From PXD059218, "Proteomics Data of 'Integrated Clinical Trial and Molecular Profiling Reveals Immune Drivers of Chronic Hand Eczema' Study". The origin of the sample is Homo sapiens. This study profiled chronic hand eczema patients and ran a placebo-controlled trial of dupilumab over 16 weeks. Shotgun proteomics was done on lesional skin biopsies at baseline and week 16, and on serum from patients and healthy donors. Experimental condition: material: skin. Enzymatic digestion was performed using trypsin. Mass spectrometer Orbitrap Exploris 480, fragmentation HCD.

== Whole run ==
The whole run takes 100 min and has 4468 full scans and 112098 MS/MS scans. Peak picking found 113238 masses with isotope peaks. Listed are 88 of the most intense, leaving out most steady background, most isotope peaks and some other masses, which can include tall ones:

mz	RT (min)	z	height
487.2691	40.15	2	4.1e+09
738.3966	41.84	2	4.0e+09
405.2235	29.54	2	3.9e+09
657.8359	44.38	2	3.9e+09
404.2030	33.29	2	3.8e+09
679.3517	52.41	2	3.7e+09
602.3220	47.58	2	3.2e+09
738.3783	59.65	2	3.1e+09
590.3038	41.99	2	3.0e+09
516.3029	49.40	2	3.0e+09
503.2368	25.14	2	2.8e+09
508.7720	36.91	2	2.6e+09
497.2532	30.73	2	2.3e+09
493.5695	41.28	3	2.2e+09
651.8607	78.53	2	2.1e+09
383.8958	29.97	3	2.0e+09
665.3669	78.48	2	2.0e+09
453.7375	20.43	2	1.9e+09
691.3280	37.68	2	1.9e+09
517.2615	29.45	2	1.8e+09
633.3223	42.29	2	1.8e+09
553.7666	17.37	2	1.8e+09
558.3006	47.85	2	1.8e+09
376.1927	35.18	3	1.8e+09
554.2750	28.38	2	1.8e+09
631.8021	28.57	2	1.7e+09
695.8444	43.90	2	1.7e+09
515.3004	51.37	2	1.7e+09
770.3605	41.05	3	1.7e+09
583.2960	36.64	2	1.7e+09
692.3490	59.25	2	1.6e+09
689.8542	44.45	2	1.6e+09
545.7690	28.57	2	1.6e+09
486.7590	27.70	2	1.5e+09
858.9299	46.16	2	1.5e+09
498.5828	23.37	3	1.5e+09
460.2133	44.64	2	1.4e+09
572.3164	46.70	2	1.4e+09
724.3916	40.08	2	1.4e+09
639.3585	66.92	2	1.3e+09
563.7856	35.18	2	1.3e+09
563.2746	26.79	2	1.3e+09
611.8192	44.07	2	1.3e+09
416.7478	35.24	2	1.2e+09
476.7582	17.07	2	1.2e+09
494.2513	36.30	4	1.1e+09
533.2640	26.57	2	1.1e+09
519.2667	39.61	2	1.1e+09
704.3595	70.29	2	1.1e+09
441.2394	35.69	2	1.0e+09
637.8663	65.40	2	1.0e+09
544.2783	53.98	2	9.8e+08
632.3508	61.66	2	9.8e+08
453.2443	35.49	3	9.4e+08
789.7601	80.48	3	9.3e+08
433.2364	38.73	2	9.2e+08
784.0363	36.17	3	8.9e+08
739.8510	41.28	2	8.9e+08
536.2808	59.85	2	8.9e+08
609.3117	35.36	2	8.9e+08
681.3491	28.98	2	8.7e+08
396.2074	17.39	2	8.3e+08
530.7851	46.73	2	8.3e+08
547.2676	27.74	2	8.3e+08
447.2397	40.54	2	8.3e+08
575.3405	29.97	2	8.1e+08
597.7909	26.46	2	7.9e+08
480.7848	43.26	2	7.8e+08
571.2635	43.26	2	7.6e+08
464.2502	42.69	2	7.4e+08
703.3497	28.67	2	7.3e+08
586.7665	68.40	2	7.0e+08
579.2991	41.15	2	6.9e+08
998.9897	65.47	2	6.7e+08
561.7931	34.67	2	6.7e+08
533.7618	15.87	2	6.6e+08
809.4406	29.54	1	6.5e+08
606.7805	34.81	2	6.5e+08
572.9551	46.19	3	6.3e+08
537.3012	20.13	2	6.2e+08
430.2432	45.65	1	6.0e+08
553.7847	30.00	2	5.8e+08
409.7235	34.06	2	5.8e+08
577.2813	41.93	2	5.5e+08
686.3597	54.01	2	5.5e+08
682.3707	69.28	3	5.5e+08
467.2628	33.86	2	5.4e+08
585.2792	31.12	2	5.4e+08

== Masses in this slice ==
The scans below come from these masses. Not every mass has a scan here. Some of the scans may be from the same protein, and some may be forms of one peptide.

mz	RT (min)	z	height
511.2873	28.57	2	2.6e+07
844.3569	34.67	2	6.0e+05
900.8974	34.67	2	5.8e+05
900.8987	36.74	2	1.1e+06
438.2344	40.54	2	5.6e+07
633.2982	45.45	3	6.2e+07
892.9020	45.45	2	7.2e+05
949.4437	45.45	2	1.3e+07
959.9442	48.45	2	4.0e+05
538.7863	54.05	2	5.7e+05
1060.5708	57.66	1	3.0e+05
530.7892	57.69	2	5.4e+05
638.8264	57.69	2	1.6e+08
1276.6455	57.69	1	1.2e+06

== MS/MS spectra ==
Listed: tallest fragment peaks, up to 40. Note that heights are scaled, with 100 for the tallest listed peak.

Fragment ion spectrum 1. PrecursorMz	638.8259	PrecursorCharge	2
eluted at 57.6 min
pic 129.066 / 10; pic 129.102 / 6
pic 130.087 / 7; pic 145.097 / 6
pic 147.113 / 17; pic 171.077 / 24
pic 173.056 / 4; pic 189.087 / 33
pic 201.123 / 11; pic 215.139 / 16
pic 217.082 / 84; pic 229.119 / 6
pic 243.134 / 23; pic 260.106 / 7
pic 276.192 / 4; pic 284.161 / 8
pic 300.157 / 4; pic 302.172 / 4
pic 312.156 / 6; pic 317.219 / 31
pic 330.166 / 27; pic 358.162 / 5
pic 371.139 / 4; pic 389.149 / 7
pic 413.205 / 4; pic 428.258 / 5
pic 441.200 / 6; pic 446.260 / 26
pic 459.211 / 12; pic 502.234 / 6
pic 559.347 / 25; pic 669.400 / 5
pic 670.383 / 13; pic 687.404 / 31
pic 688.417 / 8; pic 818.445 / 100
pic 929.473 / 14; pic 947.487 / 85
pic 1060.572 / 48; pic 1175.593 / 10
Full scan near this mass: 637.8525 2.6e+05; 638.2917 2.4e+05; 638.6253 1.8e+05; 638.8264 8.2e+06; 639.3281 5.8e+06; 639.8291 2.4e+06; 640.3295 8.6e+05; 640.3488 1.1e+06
Interpretation: TDLEMQIEGLK
Estimated probability: 99%
Source protein: Keratin, type I cytoskeletal 16 (KRT16, P08779) (or a close relative)
Fragment matches:
- 818.45: y7
- 947.49: y8
- 217.08: b2
- 1060.57: y9
- 189.09: a2
- 687.40: y6
- 317.22: y3
- 330.17: b3
- 446.26: y4
- 559.35: y5
- 243.13: LE internal
- 147.11: y1
- 215.14: LE-CO internal
- 929.47: y8-H2O
- 670.38: y6-NH3
- 459.21: b4
- 201.12: DL-CO internal
- 1175.59: y10
- 260.11: MQ internal
- 389.15: EMQ internal
- 130.09: y1-NH3
- 229.12: DL internal
- 129.10: y1-H2O
- 441.20: b4-H2O
- 312.16: b3-H2O
- 502.23: LEMQ internal
- 669.40: y6-H2O
- 358.16: DLE internal
- 371.14: EMQ-H2O internal
- 300.16: IEG internal
- 302.17: a3

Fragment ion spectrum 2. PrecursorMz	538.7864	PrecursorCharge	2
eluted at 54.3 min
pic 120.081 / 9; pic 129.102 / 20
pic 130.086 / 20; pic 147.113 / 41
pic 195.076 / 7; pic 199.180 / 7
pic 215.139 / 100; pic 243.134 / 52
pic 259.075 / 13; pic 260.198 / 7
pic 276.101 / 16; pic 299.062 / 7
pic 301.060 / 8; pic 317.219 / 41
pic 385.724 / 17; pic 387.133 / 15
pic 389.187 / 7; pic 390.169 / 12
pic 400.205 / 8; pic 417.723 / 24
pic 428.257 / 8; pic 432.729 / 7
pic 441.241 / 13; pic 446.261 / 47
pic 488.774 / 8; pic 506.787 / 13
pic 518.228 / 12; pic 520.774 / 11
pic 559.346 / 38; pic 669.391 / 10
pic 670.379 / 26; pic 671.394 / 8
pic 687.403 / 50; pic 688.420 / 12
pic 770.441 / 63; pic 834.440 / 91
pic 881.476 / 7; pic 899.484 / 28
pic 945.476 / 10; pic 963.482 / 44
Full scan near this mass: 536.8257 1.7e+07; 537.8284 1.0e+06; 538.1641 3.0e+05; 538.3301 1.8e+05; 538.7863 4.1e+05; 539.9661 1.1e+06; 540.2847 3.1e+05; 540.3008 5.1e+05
Relative to scan 1, this peptide measures about 200.08 Da lighter. Shared peaks include scan 1's y1, y3, y4, y5 and y6.
Interpretation: LEM(ox)QIEGLK
Estimated probability: 99%
Source protein: Keratin, type I cytoskeletal 16 (KRT16, P08779) (or a close relative)
Fragment matches:
- 215.14: a2
- 834.44: y7
- 770.44: y7-CH4SO
- 243.13: b2
- 687.40: y6
- 446.26: y4
- 963.48: y8
- 317.22: y3
- 147.11: y1
- 559.35: y5
- 899.48: y8-CH4SO
- 670.38: y6-NH3
- 417.72: y7 2+
- 129.10: y1-H2O
- 130.09: y1-NH3
- 385.72: y7-CH4SO 2+
- 276.10: M(ox)Q internal
- 506.79: prec-CH4SO 2+
- 390.17: b3
- 518.23: b4
- 945.48: y8-H2O
- 669.39: y6-H2O
- 389.19: M(ox)QI internal
- 260.20: y2

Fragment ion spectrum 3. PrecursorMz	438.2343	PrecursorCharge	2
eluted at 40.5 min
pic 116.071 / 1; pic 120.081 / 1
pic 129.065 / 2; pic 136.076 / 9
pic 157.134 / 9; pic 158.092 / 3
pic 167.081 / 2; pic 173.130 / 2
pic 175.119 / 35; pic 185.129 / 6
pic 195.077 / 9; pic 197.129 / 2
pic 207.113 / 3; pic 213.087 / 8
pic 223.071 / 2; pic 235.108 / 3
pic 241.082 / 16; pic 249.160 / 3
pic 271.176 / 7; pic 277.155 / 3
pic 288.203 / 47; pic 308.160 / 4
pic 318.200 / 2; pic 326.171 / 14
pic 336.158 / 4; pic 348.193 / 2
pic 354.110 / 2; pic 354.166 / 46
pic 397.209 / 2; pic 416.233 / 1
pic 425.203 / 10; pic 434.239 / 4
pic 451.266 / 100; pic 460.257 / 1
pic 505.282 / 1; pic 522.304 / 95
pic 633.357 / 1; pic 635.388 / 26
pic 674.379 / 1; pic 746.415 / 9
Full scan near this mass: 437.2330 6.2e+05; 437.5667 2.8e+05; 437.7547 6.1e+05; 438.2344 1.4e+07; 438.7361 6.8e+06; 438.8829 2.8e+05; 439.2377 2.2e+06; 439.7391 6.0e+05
Interpretation: EE(-h2o)LAYLR
Estimated probability: 60%
Could also be: E(-h2o)ELAYLR - 30%
Same sequence; the site is what is uncertain.
Source protein: Keratin, type I cytoskeletal 16 (KRT16, P08779) (or a close relative)
Fragment matches under the best match:
- 451.27: y3
- 522.30: y4
- 288.20: y2
- 354.17: b3
- 175.12: y1
- 635.39: y5
- 241.08: b2
- 326.17: a3
- 425.20: b4
- 746.42: y6
- 157.13: LA-CO internal
- 136.08: imm(Y)
- 213.09: a2
- 271.18: y2-NH3
- 185.13: LA internal
- 336.16: b3-H2O
- 434.24: y3-NH3
- 249.16: YL-CO internal
- 235.11: AY internal
- 207.11: AY-CO internal
- 158.09: y1-NH3
- 277.16: YL internal
- 397.21: a4
- 318.20: y5 2+
- 223.07: b2-H2O
- 348.19: LAY internal
- 505.28: y4-NH3

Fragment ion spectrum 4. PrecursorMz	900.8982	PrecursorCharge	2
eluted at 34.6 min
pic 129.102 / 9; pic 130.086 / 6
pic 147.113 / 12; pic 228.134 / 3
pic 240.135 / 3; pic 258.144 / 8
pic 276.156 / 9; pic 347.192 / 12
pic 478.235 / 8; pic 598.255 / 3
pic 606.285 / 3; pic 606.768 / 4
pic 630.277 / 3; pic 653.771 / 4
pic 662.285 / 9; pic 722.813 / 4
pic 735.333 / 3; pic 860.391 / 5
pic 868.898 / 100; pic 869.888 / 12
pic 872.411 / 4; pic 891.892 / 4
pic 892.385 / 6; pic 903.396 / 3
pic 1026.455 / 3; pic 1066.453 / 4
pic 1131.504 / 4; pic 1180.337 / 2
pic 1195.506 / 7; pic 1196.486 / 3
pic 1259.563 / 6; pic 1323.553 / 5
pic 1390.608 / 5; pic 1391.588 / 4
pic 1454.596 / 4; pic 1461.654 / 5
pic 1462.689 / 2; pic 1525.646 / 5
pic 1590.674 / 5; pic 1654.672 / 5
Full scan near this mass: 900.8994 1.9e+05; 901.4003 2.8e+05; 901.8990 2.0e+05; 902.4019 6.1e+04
Interpretation: LNEM(ox)RDQYEQMAEK
Estimated probability: 99%
Source protein: Keratin, type I cytoskeletal 16 (KRT16, P08779) (or a close relative)
Fragment matches:
- 868.90: prec-CH4SO 2+
- 147.11: y1
- 347.19: y3
- 662.29: b10 2+
- 276.16: y2
- 129.10: y1-H2O
- 478.24: y4
- 258.14: y2-H2O
- 1195.51: b9
- 130.09: y1-NH3
- 892.39: prec-NH3 2+
- 1259.56: b10-CH4SO
- 1390.61: b11-CH4SO
- 1590.67: b13-CH4SO
- 1323.55: b10
- 1525.65: b12
- 1654.67: b13
- 891.89: prec-H2O 2+
- 1131.50: b9-CH4SO
- 653.77: b10-NH3 2+
- 722.81: y11 2+
- 1454.60: b11
- 1066.45: b8
- 228.13: b2
- 598.26: b9 2+
- 1026.46: y8
- 735.33: y6
- 903.40: b7
- 606.29: y5

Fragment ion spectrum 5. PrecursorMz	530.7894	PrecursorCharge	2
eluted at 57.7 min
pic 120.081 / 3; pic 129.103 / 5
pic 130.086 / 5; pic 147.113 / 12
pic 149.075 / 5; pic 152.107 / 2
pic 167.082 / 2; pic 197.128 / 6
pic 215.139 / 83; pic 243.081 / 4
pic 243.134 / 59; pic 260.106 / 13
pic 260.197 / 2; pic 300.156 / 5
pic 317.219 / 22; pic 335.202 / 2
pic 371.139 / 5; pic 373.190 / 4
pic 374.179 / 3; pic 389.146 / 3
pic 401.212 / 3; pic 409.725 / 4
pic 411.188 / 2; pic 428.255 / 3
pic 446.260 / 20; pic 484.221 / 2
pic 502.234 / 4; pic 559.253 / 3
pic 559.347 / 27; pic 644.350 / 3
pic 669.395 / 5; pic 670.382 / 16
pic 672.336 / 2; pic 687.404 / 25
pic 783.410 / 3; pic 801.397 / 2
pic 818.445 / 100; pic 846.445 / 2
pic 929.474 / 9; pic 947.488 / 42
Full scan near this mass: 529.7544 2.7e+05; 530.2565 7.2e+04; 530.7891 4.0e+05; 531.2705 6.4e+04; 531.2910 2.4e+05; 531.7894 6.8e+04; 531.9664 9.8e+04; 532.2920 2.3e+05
Relative to scan 2, the neutral mass is about 15.99 Da lighter. The peaks in common include that scan's b2, y1, y2, y3, y4, y5 and y6. Moved by the same mass, divided by the ion's charge: scan 2's b3 to 374.18, b4 to 502.23, y7 to 818.45, y7 2+ to 409.73, y8 to 947.49.
Interpretation: LEMQIEGLK
Estimated probability: 99%
Source protein: Keratin, type I cytoskeletal 16 (KRT16, P08779) (or a close relative)
Fragment matches:
- 818.45: y7
- 215.14: a2
- 243.13: b2
- 947.49: y8
- 559.35: y5
- 687.40: y6
- 317.22: y3
- 446.26: y4
- 670.38: y6-NH3
- 260.11: MQ internal
- 147.11: y1
- 929.47: y8-H2O
- 371.14: EMQ-H2O internal
- 300.16: IEG internal
- 129.10: y1-H2O
- 669.40: y6-H2O
- 130.09: y1-NH3
- 373.19: MQI internal
- 502.23: b4
- 409.73: y7 2+
- 428.26: y4-H2O
- 401.21: y7-NH3 2+
- 389.15: EMQ internal
- 374.18: b3
- 260.20: y2
- 335.20: y6-H2O 2+
- 484.22: b4-H2O

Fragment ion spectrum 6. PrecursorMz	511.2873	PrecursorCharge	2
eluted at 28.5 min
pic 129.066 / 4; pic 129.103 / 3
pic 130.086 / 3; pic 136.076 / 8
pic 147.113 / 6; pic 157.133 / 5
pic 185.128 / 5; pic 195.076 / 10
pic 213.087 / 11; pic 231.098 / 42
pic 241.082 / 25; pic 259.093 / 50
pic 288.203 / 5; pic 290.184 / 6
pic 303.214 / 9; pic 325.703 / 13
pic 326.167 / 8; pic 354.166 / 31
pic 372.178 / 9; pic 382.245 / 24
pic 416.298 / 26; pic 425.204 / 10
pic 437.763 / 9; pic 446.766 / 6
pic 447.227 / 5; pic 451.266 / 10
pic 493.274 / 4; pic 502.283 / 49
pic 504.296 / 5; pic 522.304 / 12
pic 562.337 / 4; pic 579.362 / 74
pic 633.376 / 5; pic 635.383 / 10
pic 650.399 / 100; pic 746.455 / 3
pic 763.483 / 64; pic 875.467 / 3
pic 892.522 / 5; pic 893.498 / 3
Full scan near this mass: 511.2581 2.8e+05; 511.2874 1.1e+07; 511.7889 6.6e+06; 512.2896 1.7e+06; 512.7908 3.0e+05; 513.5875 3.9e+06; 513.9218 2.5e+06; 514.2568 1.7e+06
Interpretation: EELAYLRK
Estimated probability: 99%
Source protein: Keratin, type I cytoskeletal 16 (KRT16, P08779) (or a close relative)
Fragment matches:
- 650.40: y5
- 579.36: y4
- 763.48: y6
- 259.09: b2
- 502.28: prec-H2O 2+
- 231.10: a2
- 354.17: b3-H2O
- 416.30: y3
- 241.08: b2-H2O
- 382.25: y6 2+
- 325.70: y5 2+
- 425.20: b4-H2O
- 372.18: b3
- 437.76: y7-H2O 2+
- 303.21: y2
- 136.08: imm(Y)
- 290.18: y4 2+
- 147.11: y1
- 446.77: y7 2+
- 157.13: LA-CO internal
- 185.13: LA internal
- 504.30: AYLR internal
- 633.38: y5-NH3
- 892.52: y7
- 562.34: y4-NH3
- 130.09: y1-NH3
- 129.10: y1-H2O
- 746.46: y6-NH3
- 875.47: b7

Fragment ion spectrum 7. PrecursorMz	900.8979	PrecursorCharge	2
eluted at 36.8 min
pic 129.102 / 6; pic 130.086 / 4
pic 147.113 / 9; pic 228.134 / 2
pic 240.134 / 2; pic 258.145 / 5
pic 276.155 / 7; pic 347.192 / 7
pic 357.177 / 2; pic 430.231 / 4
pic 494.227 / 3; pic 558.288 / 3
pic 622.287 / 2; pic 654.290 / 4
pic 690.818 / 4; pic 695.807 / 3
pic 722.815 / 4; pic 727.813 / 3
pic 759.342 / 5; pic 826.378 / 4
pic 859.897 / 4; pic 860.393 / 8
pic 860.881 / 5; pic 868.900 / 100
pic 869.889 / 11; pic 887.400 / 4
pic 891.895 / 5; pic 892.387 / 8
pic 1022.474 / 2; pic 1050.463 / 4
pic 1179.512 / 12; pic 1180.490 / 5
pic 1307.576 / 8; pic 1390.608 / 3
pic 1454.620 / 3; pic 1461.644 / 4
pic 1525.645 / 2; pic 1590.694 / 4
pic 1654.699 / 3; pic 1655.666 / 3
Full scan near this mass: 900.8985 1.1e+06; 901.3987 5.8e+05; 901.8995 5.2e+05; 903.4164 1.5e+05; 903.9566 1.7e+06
Same precursor as scan 4, but 2 min later. A modification may sit on another residue here, which would move the fragments between the two sites. Recurring here: that scan's b2, b11, b12, b13, y1, y2, y3 and y11 2+.
Interpretation: LNEMRDQYEQM(ox)AEK
Estimated probability: 99%
Source protein: Keratin, type I cytoskeletal 16 (KRT16, P08779) (or a close relative)
Fragment matches:
- 868.90: prec-CH4SO 2+
- 1179.51: b9
- 147.11: y1
- 1307.58: b10
- 892.39: prec-NH3 2+
- 276.16: y2
- 347.19: y3
- 129.10: y1-H2O
- 891.90: prec-H2O 2+
- 258.15: y2-H2O
- 759.34: b6
- 430.23: y4-CH4SO
- 654.29: b10 2+
- 722.82: y11 2+
- 1050.46: b8
- 130.09: y1-NH3
- 887.40: b7
- 690.82: y11-CH4SO 2+
- 1590.69: b13-CH4SO
- 1461.64: b12-CH4SO
- 1654.70: b13
- 1454.62: b11
- 727.81: b11 2+
- 558.29: y5-CH4SO
- 494.23: y4
- 1390.61: b11-CH4SO
- 228.13: b2
- 1525.65: b12
- 622.29: y5
- 1022.47: a8
- 357.18: b3

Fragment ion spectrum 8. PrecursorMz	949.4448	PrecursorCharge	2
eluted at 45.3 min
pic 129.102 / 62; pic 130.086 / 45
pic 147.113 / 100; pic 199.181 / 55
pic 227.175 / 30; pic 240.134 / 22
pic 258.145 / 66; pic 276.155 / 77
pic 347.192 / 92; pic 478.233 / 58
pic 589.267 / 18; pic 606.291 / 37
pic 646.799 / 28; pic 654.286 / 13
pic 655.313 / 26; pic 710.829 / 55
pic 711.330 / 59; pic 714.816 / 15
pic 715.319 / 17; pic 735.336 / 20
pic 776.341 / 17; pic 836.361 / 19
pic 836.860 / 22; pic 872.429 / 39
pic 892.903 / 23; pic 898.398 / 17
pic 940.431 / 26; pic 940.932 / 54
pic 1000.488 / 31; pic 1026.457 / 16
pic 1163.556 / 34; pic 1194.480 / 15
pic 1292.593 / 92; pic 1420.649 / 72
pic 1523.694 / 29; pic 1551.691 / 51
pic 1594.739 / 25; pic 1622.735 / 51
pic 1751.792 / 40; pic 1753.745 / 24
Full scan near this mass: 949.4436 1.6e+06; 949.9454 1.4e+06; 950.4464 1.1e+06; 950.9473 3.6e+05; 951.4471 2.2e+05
Compared with scan 4, this peptide measures about 97.09 Da heavier. The peaks in common include scan 4's y1, y2, y3, y4, y5, y6 and y8. Shifted by that mass, divided by the ion's charge: scan 4's b7 to 1000.49 (b8 here), b8 to 1163.56 (b9 here), b9 to 1292.59 (b10 here), b9 2+ to 646.80 (b10 2+ here), b10 to 1420.65 (b11 here).
Interpretation: ILNEMRDQYEQMAEK
Estimated probability: 99%
Source protein: Keratin, type I cytoskeletal 16 (KRT16, P08779) (or a close relative)
Fragment matches:
- 147.11: y1
- 347.19: y3
- 1292.59: b10
- 276.16: y2
- 1420.65: b11
- 258.15: y2-H2O
- 129.10: y1-H2O
- 711.33: b11 2+ isotope
- 478.23: y4
- 710.83: b11 2+
- 199.18: a2
- 940.93: prec-NH3 2+
- 1551.69: b12
- 1622.74: b13
- 130.09: y1-NH3
- 872.43: b7
- 606.29: y5
- 1163.56: b9
- 1000.49: b8
- 227.18: b2
- 1523.69: a12
- 646.80: b10 2+
- 940.43: prec-H2O 2+
- 1594.74: a13
- 892.90: y14 2+
- 836.86: y13 2+ isotope
- 735.34: y6
- 836.36: y13 2+
- 589.27: y5-NH3
- 898.40: y7
- 715.32: y11 2+ isotope
- 1026.46: y8
- 714.82: y11 2+

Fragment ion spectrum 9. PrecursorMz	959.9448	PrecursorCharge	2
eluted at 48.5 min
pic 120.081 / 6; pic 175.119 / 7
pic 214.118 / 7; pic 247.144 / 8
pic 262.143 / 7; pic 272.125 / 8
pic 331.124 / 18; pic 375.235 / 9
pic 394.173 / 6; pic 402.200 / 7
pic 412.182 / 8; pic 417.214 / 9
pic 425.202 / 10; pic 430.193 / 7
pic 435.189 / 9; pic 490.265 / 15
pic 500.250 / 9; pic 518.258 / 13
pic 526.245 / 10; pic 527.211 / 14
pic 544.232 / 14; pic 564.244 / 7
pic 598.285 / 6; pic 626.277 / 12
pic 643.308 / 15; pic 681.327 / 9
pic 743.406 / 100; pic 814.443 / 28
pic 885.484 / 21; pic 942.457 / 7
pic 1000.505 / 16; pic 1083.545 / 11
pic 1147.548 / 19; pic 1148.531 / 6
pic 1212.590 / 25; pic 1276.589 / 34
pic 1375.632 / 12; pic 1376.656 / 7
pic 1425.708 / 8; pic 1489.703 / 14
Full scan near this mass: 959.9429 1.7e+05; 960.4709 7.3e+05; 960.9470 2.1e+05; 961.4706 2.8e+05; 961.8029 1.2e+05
Interpretation: TGGDVNVEM(ox)DAAPGVDLSR
Estimated probability: 99%
Source protein: Keratin, type I cytoskeletal 16 (KRT16, P08779) (or a close relative)
Fragment matches:
- 743.41: y7
- 1276.59: y12
- 814.44: y8
- 1212.59: y12-CH4SO
- 885.48: y9
- 1147.55: y11
- 331.12: b4
- 1000.51: y10
- 643.31: b7
- 490.27: y4
- 1489.70: y14
- 527.21: b6-NH3
- 544.23: b6
- 626.28: b7-NH3
- 1375.63: y13
- 1083.55: y11-CH4SO
- 375.24: y3
- 272.13: GDV internal
- 1425.71: y14-CH4SO
- 412.18: b5-H2O
- 430.19: b5
- 175.12: y1
- 402.20: a5
- 214.12: VN internal

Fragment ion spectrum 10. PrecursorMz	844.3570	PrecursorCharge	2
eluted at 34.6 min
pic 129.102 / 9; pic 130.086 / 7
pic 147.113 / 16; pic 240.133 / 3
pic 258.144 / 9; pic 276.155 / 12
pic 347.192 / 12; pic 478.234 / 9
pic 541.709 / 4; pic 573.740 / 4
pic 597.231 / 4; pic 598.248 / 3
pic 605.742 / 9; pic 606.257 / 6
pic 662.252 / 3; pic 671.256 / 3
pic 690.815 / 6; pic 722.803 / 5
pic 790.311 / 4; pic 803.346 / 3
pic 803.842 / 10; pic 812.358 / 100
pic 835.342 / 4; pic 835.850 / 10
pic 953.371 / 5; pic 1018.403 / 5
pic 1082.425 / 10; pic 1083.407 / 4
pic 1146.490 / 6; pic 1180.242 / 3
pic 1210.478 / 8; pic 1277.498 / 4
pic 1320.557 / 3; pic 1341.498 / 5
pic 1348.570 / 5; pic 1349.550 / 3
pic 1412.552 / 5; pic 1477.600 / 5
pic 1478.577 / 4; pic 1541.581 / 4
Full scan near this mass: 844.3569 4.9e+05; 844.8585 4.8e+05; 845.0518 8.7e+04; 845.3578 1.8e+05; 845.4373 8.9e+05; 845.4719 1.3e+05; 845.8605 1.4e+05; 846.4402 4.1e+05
Relative to scan 7, this peptide measures about 113.08 Da lighter. Recurring here: that scan's y1, y2, y3 and y11 2+. Moved by the same mass: scan 7's b12 to 1412.55 (b11 here).
Interpretation: NEM(ox)RDQYEQMAEK
Estimated probability: 99%
Source protein: Keratin, type I cytoskeletal 16 (KRT16, P08779) (or a close relative)
Fragment matches:
- 812.36: prec-CH4SO 2+
- 147.11: y1
- 347.19: y3
- 276.16: y2
- 1082.43: b8
- 835.85: prec-NH3 2+
- 129.10: y1-H2O
- 605.74: b9 2+
- 478.23: y4
- 258.14: y2-H2O
- 1210.48: b9
- 130.09: y1-NH3
- 690.82: y11-CH4SO 2+
- 1477.60: b12-CH4SO
- 722.80: y11 2+
- 1341.50: b10
- 1412.55: b11
- 953.37: b7
- 1541.58: b12
- 835.34: prec-H2O 2+
- 597.23: b9-NH3 2+
- 541.71: b8 2+
- 790.31: b6
- 662.25: b5
- 671.26: b10 2+

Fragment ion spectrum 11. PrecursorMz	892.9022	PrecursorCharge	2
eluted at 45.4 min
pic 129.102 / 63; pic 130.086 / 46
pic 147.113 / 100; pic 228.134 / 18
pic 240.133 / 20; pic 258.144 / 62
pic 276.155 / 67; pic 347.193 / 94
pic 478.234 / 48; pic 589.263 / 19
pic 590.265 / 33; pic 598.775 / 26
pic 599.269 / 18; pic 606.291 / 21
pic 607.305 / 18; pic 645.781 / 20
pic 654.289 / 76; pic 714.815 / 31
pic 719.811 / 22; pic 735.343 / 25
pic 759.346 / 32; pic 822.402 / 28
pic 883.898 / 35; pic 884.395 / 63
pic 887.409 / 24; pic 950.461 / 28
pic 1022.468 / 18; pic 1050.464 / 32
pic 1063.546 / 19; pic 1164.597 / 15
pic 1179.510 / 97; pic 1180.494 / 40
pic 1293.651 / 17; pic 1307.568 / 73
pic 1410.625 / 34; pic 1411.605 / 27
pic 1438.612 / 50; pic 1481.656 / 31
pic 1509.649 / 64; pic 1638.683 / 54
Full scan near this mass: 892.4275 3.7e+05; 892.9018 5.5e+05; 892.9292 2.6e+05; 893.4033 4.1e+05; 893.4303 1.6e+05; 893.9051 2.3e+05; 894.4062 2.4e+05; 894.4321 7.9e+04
Against scan 7, this peptide measures about 15.99 Da lighter. Recurring here: that scan's b7, b8, b9, b10, b10 2+, y1, y2 and y3. Shifted by that mass, divided by the ion's charge: that scan's b11 to 1438.61, b11 2+ to 719.81, b12 to 1509.65, b13 to 1638.68, y4 to 478.23.
Interpretation: LNEMRDQYEQMAEK
Estimated probability: 99%
Source protein: Keratin, type I cytoskeletal 16 (KRT16, P08779) (or a close relative)
Fragment matches:
- 147.11: y1
- 1179.51: b9
- 347.19: y3
- 654.29: b10 2+
- 1307.57: b10
- 276.16: y2
- 1509.65: b12
- 884.40: prec-NH3 2+
- 129.10: y1-H2O
- 258.14: y2-H2O
- 1638.68: b13
- 1438.61: b11
- 478.23: y4
- 130.09: y1-NH3
- 883.90: prec-H2O 2+
- 1410.63: y11-H2O
- 590.27: b9 2+
- 759.35: b6
- 1050.46: b8
- 714.82: y11 2+
- 1481.66: a12
- 1411.61: y11-NH3
- 887.41: b7
- 719.81: b11 2+
- 606.29: y5
- 645.78: b10-NH3 2+
- 589.26: y5-NH3
- 228.13: b2
- 1022.47: a8

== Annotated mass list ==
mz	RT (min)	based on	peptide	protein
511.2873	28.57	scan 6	EELAYLRK	KRT16 (or a close relative)
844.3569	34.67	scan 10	NEM(ox)RDQYEQMAEK	KRT16 (or a close relative)
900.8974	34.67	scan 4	LNEM(ox)RDQYEQMAEK	KRT16 (or a close relative)
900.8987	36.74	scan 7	LNEMRDQYEQM(ox)AEK	KRT16 (or a close relative)
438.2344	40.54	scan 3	EE(-h2o)LAYLR (site uncertain)	KRT16 (or a close relative)
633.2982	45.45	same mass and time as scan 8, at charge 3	ILNEMRDQYEQMAEK	KRT16 (or a close relative)
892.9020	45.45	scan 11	LNEMRDQYEQMAEK	KRT16 (or a close relative)
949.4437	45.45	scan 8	ILNEMRDQYEQMAEK	KRT16 (or a close relative)
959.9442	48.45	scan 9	TGGDVNVEM(ox)DAAPGVDLSR	KRT16 (or a close relative)
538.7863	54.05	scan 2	LEM(ox)QIEGLK	KRT16 (or a close relative)
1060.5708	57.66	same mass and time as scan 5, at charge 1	LEMQIEGLK	KRT16 (or a close relative)
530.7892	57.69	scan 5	LEMQIEGLK	KRT16 (or a close relative)
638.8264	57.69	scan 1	TDLEMQIEGLK	KRT16 (or a close relative)
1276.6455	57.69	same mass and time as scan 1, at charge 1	TDLEMQIEGLK	KRT16 (or a close relative)

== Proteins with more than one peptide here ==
- Scans 1, 2, 3, 4, 5, 6, 7, 8, 9, 10 and 11: 8 peptides of Keratin, type I cytoskeletal 16 (KRT16, P08779). These scans cover residues 235-253 and 266-299 of its 473 residues. 4 of the peptides could also come from a close relative.